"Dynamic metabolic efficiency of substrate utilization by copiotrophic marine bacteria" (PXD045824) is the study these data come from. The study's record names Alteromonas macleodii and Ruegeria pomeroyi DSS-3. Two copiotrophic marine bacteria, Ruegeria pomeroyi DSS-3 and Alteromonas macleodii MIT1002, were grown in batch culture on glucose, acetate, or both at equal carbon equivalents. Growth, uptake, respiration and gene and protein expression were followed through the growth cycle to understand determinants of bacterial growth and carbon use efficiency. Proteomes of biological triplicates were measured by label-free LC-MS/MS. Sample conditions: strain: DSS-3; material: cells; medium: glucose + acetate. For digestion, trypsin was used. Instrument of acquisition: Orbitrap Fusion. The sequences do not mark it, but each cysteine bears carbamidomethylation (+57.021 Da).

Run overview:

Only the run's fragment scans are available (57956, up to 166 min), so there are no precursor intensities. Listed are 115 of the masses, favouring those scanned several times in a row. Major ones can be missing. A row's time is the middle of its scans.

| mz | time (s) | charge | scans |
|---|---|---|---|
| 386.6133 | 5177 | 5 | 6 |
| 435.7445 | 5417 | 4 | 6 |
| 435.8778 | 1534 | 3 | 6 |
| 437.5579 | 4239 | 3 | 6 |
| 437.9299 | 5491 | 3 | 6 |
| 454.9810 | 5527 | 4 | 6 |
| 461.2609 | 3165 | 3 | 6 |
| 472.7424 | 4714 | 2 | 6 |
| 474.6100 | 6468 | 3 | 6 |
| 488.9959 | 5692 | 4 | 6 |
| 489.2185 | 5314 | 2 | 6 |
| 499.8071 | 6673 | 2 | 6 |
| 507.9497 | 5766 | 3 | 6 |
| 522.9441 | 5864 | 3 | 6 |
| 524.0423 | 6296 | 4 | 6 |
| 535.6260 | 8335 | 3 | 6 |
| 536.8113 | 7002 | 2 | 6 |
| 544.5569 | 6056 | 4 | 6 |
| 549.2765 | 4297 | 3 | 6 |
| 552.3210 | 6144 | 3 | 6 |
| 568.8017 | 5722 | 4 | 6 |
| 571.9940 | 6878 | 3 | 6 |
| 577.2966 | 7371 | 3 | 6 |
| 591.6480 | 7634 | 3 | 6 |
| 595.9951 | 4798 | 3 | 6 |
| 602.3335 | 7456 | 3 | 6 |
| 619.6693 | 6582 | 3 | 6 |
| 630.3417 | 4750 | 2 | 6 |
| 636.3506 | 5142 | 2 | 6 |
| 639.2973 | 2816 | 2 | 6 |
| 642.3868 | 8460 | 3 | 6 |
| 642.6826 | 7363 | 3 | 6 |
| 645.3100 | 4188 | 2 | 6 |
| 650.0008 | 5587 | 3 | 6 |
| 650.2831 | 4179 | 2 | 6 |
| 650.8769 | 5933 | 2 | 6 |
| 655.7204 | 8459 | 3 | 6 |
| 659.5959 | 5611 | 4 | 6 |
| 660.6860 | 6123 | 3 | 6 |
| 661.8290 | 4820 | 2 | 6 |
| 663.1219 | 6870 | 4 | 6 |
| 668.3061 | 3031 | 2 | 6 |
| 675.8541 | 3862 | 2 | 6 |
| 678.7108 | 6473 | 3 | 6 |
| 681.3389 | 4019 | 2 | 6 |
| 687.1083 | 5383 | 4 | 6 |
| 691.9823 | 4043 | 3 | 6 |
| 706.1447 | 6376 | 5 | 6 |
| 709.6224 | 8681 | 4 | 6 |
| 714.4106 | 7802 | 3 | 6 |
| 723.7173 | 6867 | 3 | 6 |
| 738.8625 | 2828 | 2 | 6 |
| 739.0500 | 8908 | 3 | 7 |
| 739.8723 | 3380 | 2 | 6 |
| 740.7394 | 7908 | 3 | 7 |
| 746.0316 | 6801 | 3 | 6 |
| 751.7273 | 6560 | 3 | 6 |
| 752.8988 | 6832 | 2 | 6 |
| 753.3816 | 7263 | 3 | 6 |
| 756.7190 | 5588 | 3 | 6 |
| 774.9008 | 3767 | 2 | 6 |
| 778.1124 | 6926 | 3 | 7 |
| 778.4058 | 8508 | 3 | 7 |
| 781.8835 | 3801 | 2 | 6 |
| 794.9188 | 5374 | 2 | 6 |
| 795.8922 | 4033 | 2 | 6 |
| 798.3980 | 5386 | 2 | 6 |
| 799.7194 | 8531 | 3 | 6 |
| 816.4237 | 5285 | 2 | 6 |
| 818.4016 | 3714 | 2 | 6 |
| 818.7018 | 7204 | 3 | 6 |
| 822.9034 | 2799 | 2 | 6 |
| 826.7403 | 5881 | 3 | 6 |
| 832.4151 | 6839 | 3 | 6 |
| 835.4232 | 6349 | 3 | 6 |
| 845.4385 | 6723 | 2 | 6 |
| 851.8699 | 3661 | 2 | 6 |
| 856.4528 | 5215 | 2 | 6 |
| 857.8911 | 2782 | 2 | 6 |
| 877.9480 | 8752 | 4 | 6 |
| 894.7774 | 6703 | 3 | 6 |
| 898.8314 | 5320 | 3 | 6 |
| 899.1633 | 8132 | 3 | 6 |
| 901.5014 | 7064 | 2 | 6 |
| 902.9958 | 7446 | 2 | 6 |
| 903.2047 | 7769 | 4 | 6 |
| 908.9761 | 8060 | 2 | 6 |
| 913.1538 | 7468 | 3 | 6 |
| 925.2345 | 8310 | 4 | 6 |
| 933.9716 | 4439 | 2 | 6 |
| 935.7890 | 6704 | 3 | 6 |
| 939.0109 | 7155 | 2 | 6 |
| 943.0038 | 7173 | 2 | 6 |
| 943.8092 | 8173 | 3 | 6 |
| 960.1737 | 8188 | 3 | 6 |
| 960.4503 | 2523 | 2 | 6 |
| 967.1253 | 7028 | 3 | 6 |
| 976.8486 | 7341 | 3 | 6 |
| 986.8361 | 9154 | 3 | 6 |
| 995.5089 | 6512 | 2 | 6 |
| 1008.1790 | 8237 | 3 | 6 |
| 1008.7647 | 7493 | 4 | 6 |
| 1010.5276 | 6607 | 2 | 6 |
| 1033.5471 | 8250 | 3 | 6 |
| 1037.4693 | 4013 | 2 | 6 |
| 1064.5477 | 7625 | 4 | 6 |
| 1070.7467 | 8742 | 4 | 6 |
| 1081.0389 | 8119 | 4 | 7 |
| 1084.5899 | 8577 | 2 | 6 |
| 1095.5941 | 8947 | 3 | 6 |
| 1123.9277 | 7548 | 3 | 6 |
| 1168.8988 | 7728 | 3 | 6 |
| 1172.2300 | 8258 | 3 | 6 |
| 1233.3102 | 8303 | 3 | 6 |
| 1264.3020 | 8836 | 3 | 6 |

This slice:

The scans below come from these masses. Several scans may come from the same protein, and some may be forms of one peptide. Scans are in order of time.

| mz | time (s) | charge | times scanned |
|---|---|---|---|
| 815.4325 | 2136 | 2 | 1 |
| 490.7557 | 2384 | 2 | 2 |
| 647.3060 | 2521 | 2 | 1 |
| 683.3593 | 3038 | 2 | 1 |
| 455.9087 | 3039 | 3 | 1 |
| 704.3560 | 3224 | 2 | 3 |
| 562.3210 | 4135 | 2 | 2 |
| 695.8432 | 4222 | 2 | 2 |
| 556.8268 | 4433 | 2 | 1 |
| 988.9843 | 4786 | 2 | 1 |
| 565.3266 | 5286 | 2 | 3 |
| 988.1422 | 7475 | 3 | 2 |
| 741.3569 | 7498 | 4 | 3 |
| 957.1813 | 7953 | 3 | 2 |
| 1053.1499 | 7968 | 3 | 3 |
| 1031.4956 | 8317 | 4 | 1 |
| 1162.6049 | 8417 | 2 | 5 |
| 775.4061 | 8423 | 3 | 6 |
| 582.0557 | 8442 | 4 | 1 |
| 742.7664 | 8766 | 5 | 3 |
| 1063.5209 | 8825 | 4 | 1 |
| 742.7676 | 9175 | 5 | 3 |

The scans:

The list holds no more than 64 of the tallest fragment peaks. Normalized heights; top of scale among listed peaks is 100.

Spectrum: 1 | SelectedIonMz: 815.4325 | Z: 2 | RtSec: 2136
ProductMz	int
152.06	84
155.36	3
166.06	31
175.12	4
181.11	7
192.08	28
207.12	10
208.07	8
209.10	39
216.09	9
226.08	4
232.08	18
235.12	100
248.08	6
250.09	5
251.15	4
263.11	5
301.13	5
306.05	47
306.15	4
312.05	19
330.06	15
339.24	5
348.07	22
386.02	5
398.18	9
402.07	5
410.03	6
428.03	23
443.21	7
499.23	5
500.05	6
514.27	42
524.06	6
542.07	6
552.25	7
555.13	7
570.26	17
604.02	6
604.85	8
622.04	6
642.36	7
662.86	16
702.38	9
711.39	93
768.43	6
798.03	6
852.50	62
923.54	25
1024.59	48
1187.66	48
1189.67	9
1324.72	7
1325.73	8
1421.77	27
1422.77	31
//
Best match: AHPHYTAPLKPGQGR
How sure: 99%
Source protein: Xanthine dehydrogenase family protein, large subunit (SPOA0414, Q5LKG7)
Assignments: 175.12 = y1; 181.11 = a2; 207.12 = int(HP-28); 209.10 = b2; 235.12 = int(HP); 301.13 = int(HY); 306.15 = b3; 339.24 = int(PLK); 398.18 = int(PHY); 443.21 = b4; 499.23 = int(PHYT); 514.27 = y5; 570.26 = int(PHYTA); 642.36 = y6; 662.86 = y12^2+; 702.38 = y13-18^2+; 711.39 = y13^2+; 852.50 = y8; 923.54 = y9; 1024.59 = y10; 1187.66 = y11; 1324.72 = y12; 1325.73 = y12 isotope; 1421.77 = y13; 1422.77 = y13 isotope

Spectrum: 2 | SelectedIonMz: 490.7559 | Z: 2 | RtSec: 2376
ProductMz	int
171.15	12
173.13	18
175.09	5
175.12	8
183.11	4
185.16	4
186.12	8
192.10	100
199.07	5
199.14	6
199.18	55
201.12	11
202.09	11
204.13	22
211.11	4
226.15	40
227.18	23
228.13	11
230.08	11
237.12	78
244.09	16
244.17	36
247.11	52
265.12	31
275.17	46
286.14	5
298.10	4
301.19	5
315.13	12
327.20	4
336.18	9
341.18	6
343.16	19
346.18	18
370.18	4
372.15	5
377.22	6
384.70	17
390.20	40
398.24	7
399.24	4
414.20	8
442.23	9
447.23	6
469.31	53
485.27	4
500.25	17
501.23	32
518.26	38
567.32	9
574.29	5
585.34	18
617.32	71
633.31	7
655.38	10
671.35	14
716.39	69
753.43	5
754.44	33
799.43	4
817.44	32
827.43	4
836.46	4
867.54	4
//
Best match: YTVVQDAGK
How sure: 99%
Source protein: Xanthine dehydrogenase family protein, large subunit (SPOA0414, Q5LKG7)
Assignments: 171.15 = int(VV-28); 173.13 = int(TV-28); 183.11 = int(TV-18); 186.12 = y2-18; 199.14 = int(VV); 201.12 = int(TV); 204.13 = y2; 228.13 = int(VQ); 237.12 = a2; 244.09 = int(QD); 247.11 = b2-18; 265.12 = b2; 275.17 = y3; 315.13 = int(QDA); 327.20 = int(VVQ); 343.16 = int(VQD); 346.18 = b3-18; 372.15 = int(QDAG); 390.20 = y4; 414.20 = int(VQDA); 442.23 = int(VVQD); 500.25 = y5-18; 501.23 = y5-17; 518.26 = y5; 617.32 = y6; 716.39 = y7; 799.43 = y8-18; 817.44 = y8

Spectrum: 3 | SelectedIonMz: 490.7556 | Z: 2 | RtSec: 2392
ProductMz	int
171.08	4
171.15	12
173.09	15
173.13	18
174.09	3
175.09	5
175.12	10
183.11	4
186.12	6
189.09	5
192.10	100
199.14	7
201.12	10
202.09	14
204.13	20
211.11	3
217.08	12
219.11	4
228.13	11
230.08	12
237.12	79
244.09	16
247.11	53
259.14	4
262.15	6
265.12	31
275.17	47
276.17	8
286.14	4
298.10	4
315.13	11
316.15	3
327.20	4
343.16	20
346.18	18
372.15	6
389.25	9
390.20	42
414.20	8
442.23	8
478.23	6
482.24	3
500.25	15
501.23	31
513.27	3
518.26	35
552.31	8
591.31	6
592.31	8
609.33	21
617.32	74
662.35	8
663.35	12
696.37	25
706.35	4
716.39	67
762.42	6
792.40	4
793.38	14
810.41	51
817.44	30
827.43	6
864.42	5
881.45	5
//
The same precursor as scan 2 and at about the same time. Shared peaks include scan 2's b2, y2, y3, y4, y5, y6, y7 and y8.
Best match: YTVVQDAGK
How sure: 99%
Source protein: Xanthine dehydrogenase family protein, large subunit (SPOA0414, Q5LKG7)
Assignments: 171.15 = int(VV-28); 173.13 = int(TV-28); 183.11 = int(TV-18); 186.12 = y2-18; 199.14 = int(VV); 201.12 = int(TV); 204.13 = y2; 228.13 = int(VQ); 237.12 = a2; 244.09 = int(QD); 247.11 = b2-18; 265.12 = b2; 275.17 = y3; 315.13 = int(QDA); 327.20 = int(VVQ); 343.16 = int(VQD); 346.18 = b3-18; 372.15 = int(QDAG); 390.20 = y4; 414.20 = int(VQDA); 482.24 = parent-17^2+; 500.25 = y5-18; 501.23 = y5-17; 518.26 = y5; 591.31 = b5; 617.32 = y6; 716.39 = y7; 817.44 = y8

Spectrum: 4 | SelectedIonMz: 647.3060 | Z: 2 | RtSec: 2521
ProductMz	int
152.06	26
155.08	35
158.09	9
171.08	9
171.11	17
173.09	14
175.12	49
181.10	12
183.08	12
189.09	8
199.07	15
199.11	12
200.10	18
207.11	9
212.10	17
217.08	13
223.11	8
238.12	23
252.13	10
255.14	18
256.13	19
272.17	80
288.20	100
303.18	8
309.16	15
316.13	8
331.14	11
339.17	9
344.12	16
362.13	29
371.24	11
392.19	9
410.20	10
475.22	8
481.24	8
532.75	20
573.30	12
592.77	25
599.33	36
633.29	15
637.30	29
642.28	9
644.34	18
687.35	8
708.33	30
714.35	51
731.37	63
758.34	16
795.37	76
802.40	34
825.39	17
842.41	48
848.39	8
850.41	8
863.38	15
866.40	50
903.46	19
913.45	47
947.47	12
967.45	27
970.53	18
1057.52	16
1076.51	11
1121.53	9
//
Best match: ATGPTASASM(+15.99)DIR
How sure: 99%
Source protein: Xanthine dehydrogenase family protein, large subunit (SPOA0414, Q5LKG7)
Assignments: 155.08 = b2-18; 158.09 = y1-17; 173.09 = b2; 175.12 = y1; 212.10 = b3-18; 238.12 = int(TGP-18); 256.13 = int(TGP); 288.20 = y2; 309.16 = b4-18; 410.20 = b5-18; 475.22 = y9-18^2+; 481.24 = b6-18; 532.75 = y10^2+; 573.30 = y5-64; 637.30 = y5; 644.34 = y6-64; 708.33 = y6; 731.37 = y7-64; 795.37 = y7; 802.40 = y8-64; 848.39 = y8-18; 866.40 = y8; 903.46 = y9-64; 967.45 = y9; 1057.52 = y11-64; 1121.53 = y11
Probable second peptide in the scan: ESYAQDNNVPR (2+), giving 217.08 = b2; 272.17 = y2; 371.24 = y3; 599.33 = y5; 714.35 = y6; 842.41 = y7; 913.45 = y8; 1076.51 = y9

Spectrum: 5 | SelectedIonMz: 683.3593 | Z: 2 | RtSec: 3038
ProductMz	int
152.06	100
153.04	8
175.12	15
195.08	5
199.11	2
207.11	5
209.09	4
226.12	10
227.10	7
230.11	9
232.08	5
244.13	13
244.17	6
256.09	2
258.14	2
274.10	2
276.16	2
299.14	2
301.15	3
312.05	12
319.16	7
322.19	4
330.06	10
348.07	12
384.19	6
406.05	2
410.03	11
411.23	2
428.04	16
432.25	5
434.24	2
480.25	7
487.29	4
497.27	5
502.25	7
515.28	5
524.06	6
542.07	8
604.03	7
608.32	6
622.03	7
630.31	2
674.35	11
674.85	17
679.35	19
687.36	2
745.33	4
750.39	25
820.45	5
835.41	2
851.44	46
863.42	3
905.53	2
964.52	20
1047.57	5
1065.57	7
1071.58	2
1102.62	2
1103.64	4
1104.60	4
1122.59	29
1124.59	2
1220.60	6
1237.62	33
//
Best match: KDGTLTAAQGTFR
How sure: 99%
Source protein: Xanthine dehydrogenase family protein, large subunit (SPOA0414, Q5LKG7)
Assignments: 175.12 = y1; 226.12 = b2-18; 227.10 = b2-17; 244.13 = b2; 256.09 = int(DGT-18); 274.10 = int(DGT); 301.15 = b3; 322.19 = y2; 384.19 = b4-18; 480.25 = y4; 487.29 = a5; 497.27 = b5-18; 515.28 = b5; 608.32 = y5; 674.35 = parent-18^2+; 674.85 = parent-17^2+; 679.35 = y6; 687.36 = b7; 750.39 = y7; 851.44 = y8; 964.52 = y9; 1065.57 = y10; 1122.59 = y11; 1237.62 = y12

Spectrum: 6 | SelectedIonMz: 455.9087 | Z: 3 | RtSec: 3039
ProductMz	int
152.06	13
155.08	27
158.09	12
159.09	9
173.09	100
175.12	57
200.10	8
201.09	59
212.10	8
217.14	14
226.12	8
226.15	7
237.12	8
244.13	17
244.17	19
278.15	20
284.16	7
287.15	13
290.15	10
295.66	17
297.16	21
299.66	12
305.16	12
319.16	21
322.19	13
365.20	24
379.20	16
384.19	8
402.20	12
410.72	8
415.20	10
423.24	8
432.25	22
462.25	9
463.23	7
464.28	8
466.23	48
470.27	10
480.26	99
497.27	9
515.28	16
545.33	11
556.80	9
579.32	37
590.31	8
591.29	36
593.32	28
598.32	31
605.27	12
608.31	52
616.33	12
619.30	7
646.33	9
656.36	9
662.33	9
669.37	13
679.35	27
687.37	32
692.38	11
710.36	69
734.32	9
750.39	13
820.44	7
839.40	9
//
The same neutral mass as scan 5, at another charge and at about the same time. Shared peaks include scan 5's b5, b7, y1, y2, y4, y5, y6 and y7.
Best match: KDGTLTAAQGTFR
How sure: 99%
Source protein: Xanthine dehydrogenase family protein, large subunit (SPOA0414, Q5LKG7)
Assignments: 155.08 = int(TA-18); 158.09 = y1-17; 173.09 = int(TA); 175.12 = y1; 200.10 = int(AQ); 226.12 = b2-18; 244.13 = b2; 295.66 = y5-18^2+; 299.66 = b6-18^2+; 305.16 = y2-17; 322.19 = y2; 384.19 = b4-18; 402.20 = b4; 423.24 = y3; 462.25 = y4-18; 463.23 = y4-17; 480.26 = y4; 497.27 = b5-18; 515.28 = b5; 590.31 = y5-18; 591.29 = y5-17; 598.32 = b6-18; 608.31 = y5; 616.33 = b6; 662.33 = y6-17; 679.35 = y6; 687.37 = b7; 750.39 = y7
Probable second peptide in the scan: AEMLSTMK (2+), giving 201.09 = b2; 278.15 = y2; 379.20 = y3; 466.23 = y4; 579.32 = y5; 710.36 = y6; 839.40 = y7

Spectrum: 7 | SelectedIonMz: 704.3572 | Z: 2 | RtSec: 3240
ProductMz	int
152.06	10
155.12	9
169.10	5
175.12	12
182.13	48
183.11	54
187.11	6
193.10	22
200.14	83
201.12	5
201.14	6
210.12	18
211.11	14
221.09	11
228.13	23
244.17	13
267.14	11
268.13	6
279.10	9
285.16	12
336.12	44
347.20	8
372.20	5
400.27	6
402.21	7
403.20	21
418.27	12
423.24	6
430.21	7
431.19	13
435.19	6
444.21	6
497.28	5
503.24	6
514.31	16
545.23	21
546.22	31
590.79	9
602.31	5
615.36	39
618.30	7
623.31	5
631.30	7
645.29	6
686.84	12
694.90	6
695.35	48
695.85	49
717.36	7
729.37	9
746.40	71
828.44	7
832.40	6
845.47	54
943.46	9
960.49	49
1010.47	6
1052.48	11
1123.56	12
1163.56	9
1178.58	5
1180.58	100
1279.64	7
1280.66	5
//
Best match: QVGYDVMTNRPK
How sure: 99%
Source protein: Xanthine dehydrogenase family protein, large subunit (SPOA0414, Q5LKG7)
Assignments: 193.10 = int(GY-28); 200.14 = a2; 210.12 = b2-18; 211.11 = b2-17; 221.09 = int(GY); 228.13 = b2; 244.17 = y2; 267.14 = b3-18; 268.13 = b3-17; 279.10 = int(YD); 285.16 = b3; 336.12 = int(GYD); 372.20 = int(TNR); 400.27 = y3; 423.24 = y7^2+; 430.21 = b4-18; 431.19 = b4-17; 435.19 = int(VGYD); 497.28 = y4-17; 503.24 = int(MTNR); 514.31 = y4; 545.23 = b5-18; 546.22 = b5-17; 590.79 = y10^2+; 615.36 = y5; 631.30 = b11^2+; 645.29 = b6-17; 695.35 = parent-18^2+; 695.85 = parent-17^2+; 729.37 = y6-17; 746.40 = y6; 828.44 = y7-17; 845.47 = y7; 943.46 = y8-17; 960.49 = y8; 1123.56 = y9; 1163.56 = y10-17; 1180.58 = y10; 1279.64 = y11

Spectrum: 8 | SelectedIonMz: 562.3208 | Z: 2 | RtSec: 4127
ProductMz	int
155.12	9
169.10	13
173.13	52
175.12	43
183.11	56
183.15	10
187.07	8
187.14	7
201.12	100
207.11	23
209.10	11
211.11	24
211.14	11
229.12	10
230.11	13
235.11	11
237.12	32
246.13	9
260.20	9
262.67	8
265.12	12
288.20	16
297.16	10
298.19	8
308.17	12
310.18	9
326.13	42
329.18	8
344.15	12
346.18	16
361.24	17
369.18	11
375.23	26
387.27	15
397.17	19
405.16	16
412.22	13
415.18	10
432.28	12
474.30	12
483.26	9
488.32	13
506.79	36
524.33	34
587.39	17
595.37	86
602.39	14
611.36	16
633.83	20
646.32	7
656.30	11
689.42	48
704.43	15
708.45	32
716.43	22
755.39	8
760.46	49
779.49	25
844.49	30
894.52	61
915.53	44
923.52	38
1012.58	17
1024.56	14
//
Best match: VTYASGLATIK
How sure: 99%
Source protein: Xanthine dehydrogenase family protein, large subunit (SPOA0414, Q5LKG7)
Assignments: 173.13 = a2; 183.11 = b2-18; 201.12 = b2; 260.20 = y2; 329.18 = int(ASGL); 346.18 = b3-18; 361.24 = y3; 432.28 = y4; 602.39 = y6; 689.42 = y7; 760.46 = y8; 923.52 = y9; 1024.56 = y10
Probable second peptide in the scan: CPFCGNIDTQVKDSRPAEDHVSIR (5+), giving 175.12 = y1; 288.20 = y2; 375.23 = y3; 405.16 = b3; 474.30 = y4; 611.36 = y5

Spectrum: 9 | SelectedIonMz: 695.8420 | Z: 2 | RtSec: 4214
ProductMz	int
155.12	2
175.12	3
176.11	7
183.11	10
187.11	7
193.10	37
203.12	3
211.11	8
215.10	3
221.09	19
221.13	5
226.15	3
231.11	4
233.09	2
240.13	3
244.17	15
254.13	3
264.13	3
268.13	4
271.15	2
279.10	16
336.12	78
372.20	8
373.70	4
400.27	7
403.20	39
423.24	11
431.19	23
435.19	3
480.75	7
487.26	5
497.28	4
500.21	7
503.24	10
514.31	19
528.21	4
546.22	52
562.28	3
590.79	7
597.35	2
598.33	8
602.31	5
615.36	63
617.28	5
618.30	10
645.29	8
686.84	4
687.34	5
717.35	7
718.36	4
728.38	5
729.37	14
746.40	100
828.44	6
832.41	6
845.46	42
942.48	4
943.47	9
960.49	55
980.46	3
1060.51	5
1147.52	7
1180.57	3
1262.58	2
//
Against scan 7, the neutral mass is about 17.03 Da lighter. Shared peaks include scan 7's y4, y5, y6, y7, y7^2+, y8, y10 and y10^2+. Shifted by that mass: scan 7's b2 to 211.11, b3 to 268.13.
Best match: (-17.03)-QVGYDVMTNRPK
How sure: 99%
Source protein: Xanthine dehydrogenase family protein, large subunit (SPOA0414, Q5LKG7)
Assignments: 183.11 = a2; 187.11 = int(DV-28); 193.10 = b2-18; 203.12 = int(VM-28); 211.11 = b2; 215.10 = int(DV); 221.09 = int(GY); 226.15 = y2-18; 231.11 = int(VM); 233.09 = int(MT); 240.13 = a3; 244.17 = y2; 268.13 = b3; 271.15 = int(NR); 279.10 = int(YD); 336.12 = int(GYD); 372.20 = int(TNR); 373.70 = y6^2+; 400.27 = y3; 403.20 = a4; 423.24 = y7^2+; 431.19 = b4; 435.19 = int(VGYD); 480.75 = y8^2+; 497.28 = y4-17; 503.24 = int(MTNR); 514.31 = y4; 528.21 = b5-18; 546.22 = b5; 562.28 = y9^2+; 590.79 = y10^2+; 597.35 = y5-18; 598.33 = y5-17; 615.36 = y5; 645.29 = b6; 686.84 = parent-18^2+; 687.34 = parent-18^2+ isotope; 728.38 = y6-18; 729.37 = y6-17; 746.40 = y6; 828.44 = y7-17; 845.46 = y7; 942.48 = y8-18; 943.47 = y8-17; 960.49 = y8; 1147.52 = b10; 1180.57 = y10

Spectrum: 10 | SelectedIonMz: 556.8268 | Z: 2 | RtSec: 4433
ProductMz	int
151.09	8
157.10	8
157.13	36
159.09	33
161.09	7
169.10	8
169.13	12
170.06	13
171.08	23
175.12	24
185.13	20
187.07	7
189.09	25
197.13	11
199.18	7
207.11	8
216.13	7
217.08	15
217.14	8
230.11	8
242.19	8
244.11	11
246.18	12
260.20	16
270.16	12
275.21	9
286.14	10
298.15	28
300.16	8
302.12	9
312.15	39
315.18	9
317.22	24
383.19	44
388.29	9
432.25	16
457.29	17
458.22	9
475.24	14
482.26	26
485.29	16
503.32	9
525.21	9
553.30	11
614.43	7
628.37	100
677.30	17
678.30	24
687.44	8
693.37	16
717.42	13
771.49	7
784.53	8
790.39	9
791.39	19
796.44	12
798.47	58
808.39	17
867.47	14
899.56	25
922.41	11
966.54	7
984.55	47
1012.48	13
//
Best match: KWGIPVDAVK
How sure: 99%
Source protein: Xanthine dehydrogenase family protein, large subunit (SPOA0414, Q5LKG7)
Assignments: 159.09 = imm. W; 246.18 = y2; 286.14 = int(VDA); 298.15 = b2-17; 312.15 = int(PVD); 315.18 = b2; 317.22 = y3; 383.19 = int(PVDA); 432.25 = y4; 457.29 = a4; 482.26 = int(PVDAV); 485.29 = b4; 628.37 = y6; 796.44 = b7; 798.47 = y8; 867.47 = b8; 966.54 = b9; 984.55 = y9

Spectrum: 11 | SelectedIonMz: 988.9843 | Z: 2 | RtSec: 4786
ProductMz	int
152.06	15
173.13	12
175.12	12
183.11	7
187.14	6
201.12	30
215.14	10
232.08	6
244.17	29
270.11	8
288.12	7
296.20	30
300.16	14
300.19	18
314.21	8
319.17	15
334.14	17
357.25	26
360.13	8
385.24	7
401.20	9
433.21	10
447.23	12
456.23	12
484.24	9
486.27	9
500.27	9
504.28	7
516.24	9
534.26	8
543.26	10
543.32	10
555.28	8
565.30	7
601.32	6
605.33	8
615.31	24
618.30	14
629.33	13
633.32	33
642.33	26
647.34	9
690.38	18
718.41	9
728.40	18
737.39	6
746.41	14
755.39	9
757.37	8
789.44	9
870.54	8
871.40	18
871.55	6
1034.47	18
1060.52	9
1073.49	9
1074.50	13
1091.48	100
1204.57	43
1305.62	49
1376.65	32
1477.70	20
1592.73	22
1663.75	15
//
Best match: VTIADTATLGYNDVSHGSR
How sure: 99%
Source protein: Xanthine dehydrogenase family protein, large subunit (SPOA0414, Q5LKG7)
Assignments: 173.13 = a2; 175.12 = y1; 183.11 = b2-18; 187.14 = int(TI-28); 201.12 = b2; 215.14 = int(TI); 270.11 = int(ADT-18); 288.12 = int(ADT); 296.20 = b3-18; 300.16 = int(IAD); 314.21 = b3; 319.17 = y3; 357.25 = a4; 385.24 = b4; 401.20 = int(TIAD); 456.23 = y4; 500.27 = b5; 543.26 = y5; 601.32 = b6; 642.33 = y6; 755.39 = b8-18; 757.37 = y7; 871.40 = y8; 1034.47 = y9; 1091.48 = y10; 1204.57 = y11; 1305.62 = y12; 1376.65 = y13; 1477.70 = y14; 1592.73 = y15; 1663.75 = y16

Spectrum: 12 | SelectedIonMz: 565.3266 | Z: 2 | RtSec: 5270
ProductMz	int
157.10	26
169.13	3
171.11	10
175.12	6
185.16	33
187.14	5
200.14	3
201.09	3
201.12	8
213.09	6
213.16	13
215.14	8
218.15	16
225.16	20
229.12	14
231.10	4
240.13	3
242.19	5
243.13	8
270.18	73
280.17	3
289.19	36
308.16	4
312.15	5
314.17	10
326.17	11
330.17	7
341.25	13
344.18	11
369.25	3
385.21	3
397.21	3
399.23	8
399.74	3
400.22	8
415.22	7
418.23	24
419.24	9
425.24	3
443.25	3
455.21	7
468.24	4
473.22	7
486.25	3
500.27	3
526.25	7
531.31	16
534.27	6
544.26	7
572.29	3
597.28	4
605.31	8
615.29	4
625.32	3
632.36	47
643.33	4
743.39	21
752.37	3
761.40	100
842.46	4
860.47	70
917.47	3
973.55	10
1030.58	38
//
Best match: VGLVETLEAAK
How sure: 99%
Source protein: Xanthine dehydrogenase family protein, large subunit (SPOA0414, Q5LKG7)
Assignments: 157.10 = b2; 171.11 = int(GL); 185.16 = int(LV-28); 187.14 = int(TL-28); 200.14 = y2-18; 201.09 = int(EA); 201.12 = y2-17; 213.09 = int(ET-18); 213.16 = int(LV); 215.14 = int(TL); 218.15 = y2; 229.12 = int(VE); 231.10 = int(ET); 242.19 = a3; 243.13 = int(LE); 270.18 = b3; 289.19 = y3; 312.15 = int(VET-18); 314.17 = int(LEA); 326.17 = int(ETL-18); 330.17 = int(VET); 341.25 = a4; 344.18 = int(ETL); 369.25 = b4; 385.21 = int(LEAA); 400.22 = y4-18; 415.22 = int(TLEA); 418.23 = y4; 473.22 = int(ETLE); 531.31 = y5; 632.36 = y6; 743.39 = y7-18; 761.40 = y7; 842.46 = y8-18; 860.47 = y8; 973.55 = y9; 1030.58 = y10

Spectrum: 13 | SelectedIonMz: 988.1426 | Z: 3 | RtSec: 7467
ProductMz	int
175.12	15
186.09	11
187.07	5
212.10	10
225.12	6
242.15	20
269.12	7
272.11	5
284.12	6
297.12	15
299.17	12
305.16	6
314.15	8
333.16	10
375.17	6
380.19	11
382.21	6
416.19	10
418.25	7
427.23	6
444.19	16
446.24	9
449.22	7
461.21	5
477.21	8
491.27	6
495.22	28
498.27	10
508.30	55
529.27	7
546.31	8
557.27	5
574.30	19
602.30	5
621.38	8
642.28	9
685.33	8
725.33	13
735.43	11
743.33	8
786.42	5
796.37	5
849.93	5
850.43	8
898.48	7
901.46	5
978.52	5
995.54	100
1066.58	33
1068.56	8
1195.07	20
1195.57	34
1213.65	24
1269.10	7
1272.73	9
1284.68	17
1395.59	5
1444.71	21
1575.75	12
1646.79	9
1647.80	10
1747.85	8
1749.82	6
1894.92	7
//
Best match: LQGGAFPGGPADFTAMCAFAPYNLPHVR
How sure: 99%
Source protein: Xanthine dehydrogenase family protein, large subunit (SPOA0414, Q5LKG7)
Assignments: 175.12 = y1; 186.09 = int(QG); 187.07 = int(AD); 212.10 = int(PGG); 225.12 = b2-17; 242.15 = b2; 284.12 = int(PAD); 299.17 = b3; 314.15 = int(QGGA); 333.16 = int(GGAF); 375.17 = int(PYN); 380.19 = int(PGGPA); 427.23 = b5; 491.27 = y4-17; 495.22 = int(PGGPAD); 498.27 = y8^2+; 508.30 = y4; 546.31 = a6; 557.27 = b6-17; 574.30 = b6; 621.38 = y5; 735.43 = y6; 898.48 = y7; 978.52 = y8-17; 995.54 = y8; 1066.58 = y9; 1195.07 = y22^2+; 1195.57 = y22^2+ isotope; 1213.65 = y10; 1284.68 = y11; 1444.71 = y12; 1575.75 = y13; 1646.79 = y14; 1647.80 = y14 isotope; 1747.85 = y15

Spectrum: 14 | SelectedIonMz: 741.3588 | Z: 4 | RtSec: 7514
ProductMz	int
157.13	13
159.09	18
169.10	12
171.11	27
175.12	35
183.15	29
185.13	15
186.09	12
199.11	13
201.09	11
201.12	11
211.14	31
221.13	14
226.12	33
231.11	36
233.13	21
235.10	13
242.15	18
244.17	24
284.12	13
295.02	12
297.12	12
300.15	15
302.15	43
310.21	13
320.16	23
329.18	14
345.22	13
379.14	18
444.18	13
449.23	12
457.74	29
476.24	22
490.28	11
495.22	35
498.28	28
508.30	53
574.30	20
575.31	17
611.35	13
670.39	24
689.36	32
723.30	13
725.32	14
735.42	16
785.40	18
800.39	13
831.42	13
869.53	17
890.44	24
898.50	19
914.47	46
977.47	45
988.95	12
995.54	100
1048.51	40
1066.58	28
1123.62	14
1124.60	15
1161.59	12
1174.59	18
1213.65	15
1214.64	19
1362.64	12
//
The same neutral mass as scan 13, in a different charge state. Shared peaks include scan 13's y1, y4, y6, y7, y8, y8^2+, y9 and y10.
Best match: LQGGAFPGGPADFTAMCAFAPYNLPHVR
How sure: 90%
Source protein: Xanthine dehydrogenase family protein, large subunit (SPOA0414, Q5LKG7)
Assignments: 175.12 = y1; 186.09 = int(GGA); 226.12 = int(GPA); 242.15 = b2; 284.12 = int(PAD); 302.15 = int(FPG); 320.16 = int(FTA); 379.14 = int(CAF); 495.22 = int(PGGPAD); 498.28 = y8^2+; 508.30 = y4; 574.30 = b6; 735.42 = y6; 785.40 = b9; 898.50 = y7; 995.54 = y8; 1066.58 = y9; 1213.65 = y10; 1214.64 = y10 isotope
Probable second peptide in the scan: VAGTPIVALESTIITHGMPYPQNVETAR (4+), giving 171.11 = b2; 329.18 = b4; 476.24 = y4; 575.31 = y5; 689.36 = y6; 914.47 = y8; 1174.59 = y10; 1362.64 = y12

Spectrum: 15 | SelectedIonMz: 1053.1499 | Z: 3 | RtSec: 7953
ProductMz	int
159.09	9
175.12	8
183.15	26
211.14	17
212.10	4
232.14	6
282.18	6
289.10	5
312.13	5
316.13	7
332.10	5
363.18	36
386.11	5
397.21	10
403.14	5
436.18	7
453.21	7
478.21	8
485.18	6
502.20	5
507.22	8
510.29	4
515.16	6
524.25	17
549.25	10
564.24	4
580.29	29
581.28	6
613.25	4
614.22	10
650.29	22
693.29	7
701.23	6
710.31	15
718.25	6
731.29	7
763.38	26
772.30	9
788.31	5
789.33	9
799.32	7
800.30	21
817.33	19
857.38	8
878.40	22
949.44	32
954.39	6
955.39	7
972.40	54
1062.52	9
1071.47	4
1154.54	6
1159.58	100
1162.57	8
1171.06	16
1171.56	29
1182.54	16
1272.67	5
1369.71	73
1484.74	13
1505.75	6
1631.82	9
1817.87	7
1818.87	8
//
Best match: WENGCAVPSGPNAGEFDPLPLADITADMGR
How sure: 99%
Source protein: Xanthine dehydrogenase family protein, large subunit (SPOA0414, Q5LKG7)
Assignments: 159.09 = imm. W; 175.12 = y1; 183.15 = int(PL-28); 211.14 = int(PL); 212.10 = int(PN); 232.14 = y2; 282.18 = int(PLA); 289.10 = int(GCA); 316.13 = b2; 332.10 = int(NGC); 363.18 = y3; 397.21 = int(PLAD); 403.14 = int(NGCA); 453.21 = int(PSGPN); 478.21 = y4; 510.29 = int(PLADI); 524.25 = int(PSGPNA); 549.25 = y5; 580.29 = y11^2+; 650.29 = y6; 701.23 = b6-17; 718.25 = b6; 763.38 = y7; 799.32 = b7-18; 800.30 = b7-17; 817.33 = b7; 878.40 = y8; 949.44 = y9; 1062.52 = y10; 1159.58 = y11; 1171.06 = y23^2+; 1171.56 = y23^2+ isotope; 1272.67 = y12; 1369.71 = y13; 1484.74 = y14; 1631.82 = y15; 1817.87 = y17; 1818.87 = y17 isotope

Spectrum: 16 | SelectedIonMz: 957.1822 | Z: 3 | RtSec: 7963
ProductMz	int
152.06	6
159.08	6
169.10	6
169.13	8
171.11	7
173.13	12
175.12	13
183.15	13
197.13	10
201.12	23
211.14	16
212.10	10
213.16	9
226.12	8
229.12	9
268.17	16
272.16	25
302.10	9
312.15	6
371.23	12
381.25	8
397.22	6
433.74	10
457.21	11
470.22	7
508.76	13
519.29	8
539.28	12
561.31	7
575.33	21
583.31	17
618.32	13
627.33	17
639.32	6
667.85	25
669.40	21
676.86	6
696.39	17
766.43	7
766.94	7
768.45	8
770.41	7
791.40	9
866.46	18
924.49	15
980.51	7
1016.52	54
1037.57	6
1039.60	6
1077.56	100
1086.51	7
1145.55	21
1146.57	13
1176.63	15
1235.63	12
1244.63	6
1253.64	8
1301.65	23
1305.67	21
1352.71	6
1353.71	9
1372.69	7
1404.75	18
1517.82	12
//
Best match: IPVASDLPMIDTVIVEVPNPGHPFGVR
How sure: 90%
Other possibilities: PIVASDLPMIDTVIVEVPNPGHPFGVR - 5%
Source protein: Xanthine dehydrogenase family protein, large subunit (SPOA0414, Q5LKG7)
Assignments, assuming the first: 159.08 = int(AS); 169.13 = int(PV-28); 171.11 = int(VA); 173.13 = int(TV-28); 175.12 = y1; 183.15 = a2; 197.13 = int(PV); 201.12 = int(TV); 211.14 = b2; 212.10 = int(PN); 213.16 = int(VI); 229.12 = int(DL); 268.17 = int(PVA); 381.25 = b4; 433.74 = y8^2+; 470.22 = int(PVASD); 539.28 = y10^2+; 575.33 = y5; 583.31 = b6; 696.39 = b7; 866.46 = y8; 924.49 = b9; 980.51 = y9; 1037.57 = b10; 1077.56 = y10; 1176.63 = y11; 1235.63 = b12-18; 1253.64 = b12; 1305.67 = y12; 1352.71 = b13; 1353.71 = b13 isotope; 1517.82 = y14

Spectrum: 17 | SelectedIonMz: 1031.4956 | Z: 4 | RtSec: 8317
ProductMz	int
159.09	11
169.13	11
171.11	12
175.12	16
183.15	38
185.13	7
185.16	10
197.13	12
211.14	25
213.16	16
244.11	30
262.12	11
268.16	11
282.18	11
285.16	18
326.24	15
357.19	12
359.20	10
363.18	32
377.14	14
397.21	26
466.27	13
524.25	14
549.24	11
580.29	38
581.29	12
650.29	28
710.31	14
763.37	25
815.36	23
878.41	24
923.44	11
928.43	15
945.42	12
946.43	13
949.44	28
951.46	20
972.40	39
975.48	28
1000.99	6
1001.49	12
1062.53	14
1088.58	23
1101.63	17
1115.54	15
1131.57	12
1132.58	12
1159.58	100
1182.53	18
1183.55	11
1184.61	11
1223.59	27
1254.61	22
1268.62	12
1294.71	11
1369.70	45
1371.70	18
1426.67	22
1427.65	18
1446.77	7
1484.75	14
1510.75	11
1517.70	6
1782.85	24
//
Against scan 15, this peptide measures about 965.53 Da heavier. Recurring here: that scan's y7, y8, y9, y10, y11, y11^2+, y13 and y14. Shifted by that mass: that scan's b7 to 1782.85 (b16 here).
Best match: WGIPVDAVKWENGCAVPSGPNAGEFDPLPLADITADMGR
How sure: 90%
Source protein: Xanthine dehydrogenase family protein, large subunit (SPOA0414, Q5LKG7)
Assignments: 159.09 = imm. W; 175.12 = y1; 244.11 = b2; 268.16 = int(GIP); 282.18 = int(PLA); 357.19 = b3; 363.18 = y3; 397.21 = int(PLAD); 524.25 = int(PSGPNA); 549.24 = y5; 580.29 = y11^2+; 650.29 = y6; 763.37 = y7; 878.41 = y8; 949.44 = y9; 975.48 = b18-17^2+; 1062.53 = y10; 1159.58 = y11; 1369.70 = y13; 1484.75 = y14; 1782.85 = b16

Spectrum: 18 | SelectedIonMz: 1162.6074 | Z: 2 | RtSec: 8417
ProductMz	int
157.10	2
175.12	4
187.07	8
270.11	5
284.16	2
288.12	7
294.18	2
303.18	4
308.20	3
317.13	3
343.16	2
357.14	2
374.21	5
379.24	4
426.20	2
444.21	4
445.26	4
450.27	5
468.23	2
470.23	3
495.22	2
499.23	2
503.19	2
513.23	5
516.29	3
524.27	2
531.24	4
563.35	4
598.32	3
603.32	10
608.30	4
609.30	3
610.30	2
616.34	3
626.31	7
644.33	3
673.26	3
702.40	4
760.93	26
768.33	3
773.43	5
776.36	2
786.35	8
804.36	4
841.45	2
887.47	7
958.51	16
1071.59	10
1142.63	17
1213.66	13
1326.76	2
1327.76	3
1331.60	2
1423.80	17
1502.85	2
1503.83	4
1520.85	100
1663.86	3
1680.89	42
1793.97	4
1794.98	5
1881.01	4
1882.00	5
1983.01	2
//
Best match: GVGETSICPPLAAIANAVSAAAGAR
How sure: 99%
Source protein: Xanthine dehydrogenase family protein, large subunit (SPOA0414, Q5LKG7)
Assignments: 157.10 = b2; 175.12 = y1; 187.07 = int(GE); 270.11 = int(GET-18); 288.12 = int(GET); 303.18 = y3; 308.20 = int(PPL); 343.16 = b4; 374.21 = y4; 426.20 = b5-18; 444.21 = b5; 445.26 = y5; 450.27 = int(PPLAA); 468.23 = int(ICPP); 513.23 = b6-18; 516.29 = y6; 531.24 = b6; 563.35 = int(PPLAAI); 603.32 = y7; 626.31 = b7-18; 644.33 = b7; 702.40 = y8; 760.93 = y17^2+; 773.43 = y9; 776.36 = a8; 786.35 = b8-18; 804.36 = b8; 887.47 = y10; 958.51 = y11; 1071.59 = y12; 1142.63 = y13; 1213.66 = y14; 1326.76 = y15; 1327.76 = y15 isotope; 1423.80 = y16; 1502.85 = y17-18; 1503.83 = y17-17; 1520.85 = y17; 1663.86 = y18-17; 1680.89 = y18; 1793.97 = y19; 1794.98 = y19 isotope; 1881.01 = y20; 1882.00 = y20 isotope

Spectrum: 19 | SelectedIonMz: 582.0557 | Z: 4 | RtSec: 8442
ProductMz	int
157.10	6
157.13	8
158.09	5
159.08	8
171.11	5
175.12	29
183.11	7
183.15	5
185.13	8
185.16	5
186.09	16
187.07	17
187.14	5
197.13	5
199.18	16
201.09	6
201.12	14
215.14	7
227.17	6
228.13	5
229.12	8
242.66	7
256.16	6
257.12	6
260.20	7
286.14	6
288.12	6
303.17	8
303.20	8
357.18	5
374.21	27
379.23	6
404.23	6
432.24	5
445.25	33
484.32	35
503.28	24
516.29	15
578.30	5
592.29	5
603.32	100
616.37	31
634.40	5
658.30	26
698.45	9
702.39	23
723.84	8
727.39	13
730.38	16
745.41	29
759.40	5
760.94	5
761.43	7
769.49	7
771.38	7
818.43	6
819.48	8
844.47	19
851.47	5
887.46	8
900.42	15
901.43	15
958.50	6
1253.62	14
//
Best match: GVGETSICPPLAAIANAVSAAAGAR selected as M+1
How sure: 99%
Source protein: Xanthine dehydrogenase family protein, large subunit (SPOA0414, Q5LKG7)
Assignments: 157.10 = b2; 158.09 = y1-17; 175.12 = y1; 256.16 = int(LAA); 257.12 = int(ANA); 286.14 = int(VGE); 288.12 = int(GET); 303.17 = y3; 374.21 = y4; 379.23 = int(PPLA); 445.25 = y5; 516.29 = y6; 603.32 = y7; 702.39 = y8; 760.94 = y17^2+; 887.46 = y10; 958.50 = y11; 1253.62 = b13

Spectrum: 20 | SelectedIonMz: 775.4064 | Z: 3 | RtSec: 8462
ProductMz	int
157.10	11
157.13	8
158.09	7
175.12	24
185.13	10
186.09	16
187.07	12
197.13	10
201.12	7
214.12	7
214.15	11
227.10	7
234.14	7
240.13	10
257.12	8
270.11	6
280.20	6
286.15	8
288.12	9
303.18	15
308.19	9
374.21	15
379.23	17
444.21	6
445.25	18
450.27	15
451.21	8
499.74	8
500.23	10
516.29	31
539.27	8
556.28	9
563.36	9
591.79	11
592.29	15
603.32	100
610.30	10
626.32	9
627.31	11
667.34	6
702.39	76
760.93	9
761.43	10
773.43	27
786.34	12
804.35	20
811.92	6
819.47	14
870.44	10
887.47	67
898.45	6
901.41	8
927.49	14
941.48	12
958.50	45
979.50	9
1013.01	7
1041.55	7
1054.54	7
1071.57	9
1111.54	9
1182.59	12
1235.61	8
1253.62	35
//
The same neutral mass as scan 18, in a different charge state. The peaks in common include scan 18's y5, y6, y7, y8, y9, y10, y11 and y17^2+.
Best match: GVGETSICPPLAAIANAVSAAAGAR
How sure: 99%
Source protein: Xanthine dehydrogenase family protein, large subunit (SPOA0414, Q5LKG7)
Assignments: 157.10 = b2; 157.13 = int(LA-28); 158.09 = y1-17; 175.12 = y1; 185.13 = int(LA); 186.09 = int(AN); 187.07 = int(GE); 201.12 = int(SI); 214.12 = b3; 257.12 = int(ANA); 270.11 = int(GET-18); 286.15 = y3-17; 288.12 = int(GET); 303.18 = y3; 308.19 = int(PPL); 374.21 = y4; 379.23 = int(PPLA); 444.21 = b5; 445.25 = y5; 450.27 = int(PPLAA); 516.29 = y6; 563.36 = int(PPLAAI); 603.32 = y7; 626.32 = b7-18; 702.39 = y8; 760.93 = y17^2+; 761.43 = y17^2+ isotope; 773.43 = y9; 786.34 = b8-18; 804.35 = b8; 870.44 = y10-17; 887.47 = y10; 901.41 = b9; 941.48 = y11-17; 958.50 = y11; 1111.54 = b11; 1182.59 = b12; 1235.61 = b13-18; 1253.62 = b13

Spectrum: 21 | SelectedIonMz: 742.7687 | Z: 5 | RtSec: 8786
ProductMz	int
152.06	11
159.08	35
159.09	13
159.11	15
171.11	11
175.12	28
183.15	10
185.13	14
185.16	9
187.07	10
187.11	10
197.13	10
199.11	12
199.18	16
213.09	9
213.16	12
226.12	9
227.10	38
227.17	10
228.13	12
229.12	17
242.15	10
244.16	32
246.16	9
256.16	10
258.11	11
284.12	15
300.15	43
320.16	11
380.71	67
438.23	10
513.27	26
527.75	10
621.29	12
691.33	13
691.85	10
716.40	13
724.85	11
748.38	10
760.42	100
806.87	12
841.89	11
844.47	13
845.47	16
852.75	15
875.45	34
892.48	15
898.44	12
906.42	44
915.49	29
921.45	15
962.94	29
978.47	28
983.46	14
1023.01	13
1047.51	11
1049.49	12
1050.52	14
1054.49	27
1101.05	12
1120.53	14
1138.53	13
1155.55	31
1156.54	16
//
Best match: TGGPISGHFEATPEGAGVSFATHIVDAEVDPETGKTK
How sure: 90%
Source protein: Xanthine dehydrogenase family protein, large subunit (SPOA0414, Q5LKG7)
Assignments: 159.08 = b2; 228.13 = int(AGV); 258.11 = int(EGA); 284.12 = int(PEG); 300.15 = int(AEV); 320.16 = int(FAT); 380.71 = y7^2+; 438.23 = y8^2+; 513.27 = b6; 527.75 = b11^2+; 691.33 = b14^2+; 760.42 = y7; 875.45 = y8; 983.46 = b10; 1023.01 = y19^2+; 1047.51 = y30^3+; 1054.49 = b11; 1101.05 = y21^2+; 1155.55 = b12

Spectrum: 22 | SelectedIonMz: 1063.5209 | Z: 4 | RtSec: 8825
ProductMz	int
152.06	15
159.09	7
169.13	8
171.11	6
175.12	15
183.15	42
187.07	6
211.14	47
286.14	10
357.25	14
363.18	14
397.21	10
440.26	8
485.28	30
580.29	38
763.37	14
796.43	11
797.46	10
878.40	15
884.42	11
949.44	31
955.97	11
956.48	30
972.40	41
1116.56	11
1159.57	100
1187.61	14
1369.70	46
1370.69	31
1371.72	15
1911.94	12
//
Relative to scan 17, this peptide measures about 128.10 Da heavier. Recurring here: scan 17's y1, y3, y7, y8, y9, y11, y11^2+ and y13. Shifted by that mass: that scan's b3 to 485.28 (b4 here).
Best match: KWGIPVDAVKWENGCAVPSGPNAGEFDPLPLADITADMGR
How sure: 90%
Source protein: Xanthine dehydrogenase family protein, large subunit (SPOA0414, Q5LKG7)
Assignments: 159.09 = imm. W; 171.11 = int(GI); 175.12 = y1; 183.15 = int(IP-28); 187.07 = int(DA); 211.14 = int(IP); 286.14 = int(VDA); 363.18 = y3; 397.21 = int(PLAD); 485.28 = b4; 580.29 = y11^2+; 763.37 = y7; 796.43 = b7; 878.40 = y8; 949.44 = y9; 955.97 = b17^2+; 1116.56 = b21-17^2+; 1159.57 = y11; 1369.70 = y13

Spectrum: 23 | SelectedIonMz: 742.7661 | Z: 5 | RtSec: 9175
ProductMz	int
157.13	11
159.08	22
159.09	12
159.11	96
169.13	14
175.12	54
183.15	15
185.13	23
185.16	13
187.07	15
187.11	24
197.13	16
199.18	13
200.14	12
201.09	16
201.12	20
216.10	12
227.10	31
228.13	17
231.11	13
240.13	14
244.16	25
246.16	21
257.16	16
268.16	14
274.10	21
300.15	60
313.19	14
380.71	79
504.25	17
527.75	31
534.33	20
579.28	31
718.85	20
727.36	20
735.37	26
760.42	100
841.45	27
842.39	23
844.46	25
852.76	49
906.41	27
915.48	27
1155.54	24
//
The same precursor as scan 21, but 6 min later. The peaks in common include that scan's b2, b11^2+, b12, y7 and y7^2+.
Best match: TGGPISGHFEATPEGAGVSFATHIVDAEVDPETGKTK
How sure: 60%
Source protein: Xanthine dehydrogenase family protein, large subunit (SPOA0414, Q5LKG7), if the peptide is right
Assignments: 159.08 = b2; 216.10 = b3; 228.13 = int(AGV); 268.16 = int(GPI); 300.15 = int(AEV); 380.71 = y7^2+; 527.75 = b11^2+; 534.33 = y5; 579.28 = y11-17^2+; 760.42 = y7; 1155.54 = b12

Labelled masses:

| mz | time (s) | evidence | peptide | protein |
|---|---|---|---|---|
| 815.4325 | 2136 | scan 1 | AHPHYTAPLKPGQGR | Xanthine dehydrogenase family protein, large subunit (Q5LKG7) |
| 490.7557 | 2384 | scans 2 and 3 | YTVVQDAGK | Xanthine dehydrogenase family protein, large subunit (Q5LKG7) |
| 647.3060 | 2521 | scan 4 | ATGPTASASM(+15.99)DIR | Xanthine dehydrogenase family protein, large subunit (Q5LKG7) |
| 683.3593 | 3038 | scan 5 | KDGTLTAAQGTFR | Xanthine dehydrogenase family protein, large subunit (Q5LKG7) |
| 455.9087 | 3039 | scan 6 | KDGTLTAAQGTFR | Xanthine dehydrogenase family protein, large subunit (Q5LKG7) |
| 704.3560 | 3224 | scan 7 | QVGYDVMTNRPK | Xanthine dehydrogenase family protein, large subunit (Q5LKG7) |
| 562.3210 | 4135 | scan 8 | VTYASGLATIK | Xanthine dehydrogenase family protein, large subunit (Q5LKG7) |
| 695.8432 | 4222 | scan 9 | (-17.03)-QVGYDVMTNRPK | Xanthine dehydrogenase family protein, large subunit (Q5LKG7) |
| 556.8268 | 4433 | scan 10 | KWGIPVDAVK | Xanthine dehydrogenase family protein, large subunit (Q5LKG7) |
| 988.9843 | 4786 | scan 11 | VTIADTATLGYNDVSHGSR | Xanthine dehydrogenase family protein, large subunit (Q5LKG7) |
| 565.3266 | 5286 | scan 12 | VGLVETLEAAK | Xanthine dehydrogenase family protein, large subunit (Q5LKG7) |
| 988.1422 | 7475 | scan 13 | LQGGAFPGGPADFTAMCAFAPYNLPHVR | Xanthine dehydrogenase family protein, large subunit (Q5LKG7) |
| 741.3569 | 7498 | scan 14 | LQGGAFPGGPADFTAMCAFAPYNLPHVR | Xanthine dehydrogenase family protein, large subunit (Q5LKG7) |
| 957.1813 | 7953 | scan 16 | IPVASDLPMIDTVIVEVPNPGHPFGVR | Xanthine dehydrogenase family protein, large subunit (Q5LKG7) |
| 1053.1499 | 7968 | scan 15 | WENGCAVPSGPNAGEFDPLPLADITADMGR | Xanthine dehydrogenase family protein, large subunit (Q5LKG7) |
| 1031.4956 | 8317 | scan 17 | WGIPVDAVKWENGCAVPSGPNAGEFDPLPLADITADMGR | Xanthine dehydrogenase family protein, large subunit (Q5LKG7) |
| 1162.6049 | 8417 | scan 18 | GVGETSICPPLAAIANAVSAAAGAR | Xanthine dehydrogenase family protein, large subunit (Q5LKG7) |
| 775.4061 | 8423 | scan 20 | GVGETSICPPLAAIANAVSAAAGAR | Xanthine dehydrogenase family protein, large subunit (Q5LKG7) |
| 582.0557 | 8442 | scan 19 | GVGETSICPPLAAIANAVSAAAGAR selected as M+1 | Xanthine dehydrogenase family protein, large subunit (Q5LKG7) |
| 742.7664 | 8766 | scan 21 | TGGPISGHFEATPEGAGVSFATHIVDAEVDPETGKTK | Xanthine dehydrogenase family protein, large subunit (Q5LKG7) |
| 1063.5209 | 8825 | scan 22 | KWGIPVDAVKWENGCAVPSGPNAGEFDPLPLADITADMGR | Xanthine dehydrogenase family protein, large subunit (Q5LKG7) |
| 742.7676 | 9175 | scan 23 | TGGPISGHFEATPEGAGVSFATHIVDAEVDPETGKTK (uncertain) | Xanthine dehydrogenase family protein, large subunit (Q5LKG7), if the peptide is right |

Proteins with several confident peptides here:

- Scans 1, 2, 3, 4, 5, 6, 7, 8, 9, 10, 11, 12, 13, 14, 15, 16, 17, 18, 19, 20, 21 and 22: 16 peptides of Xanthine dehydrogenase family protein, large subunit (SPOA0414, Q5LKG7). These scans cover residues 297-309, 314-366, 421-446, 505-534, 550-626, 630-638 and 683-734 of its 753 residues. Scan 23 may belong here too.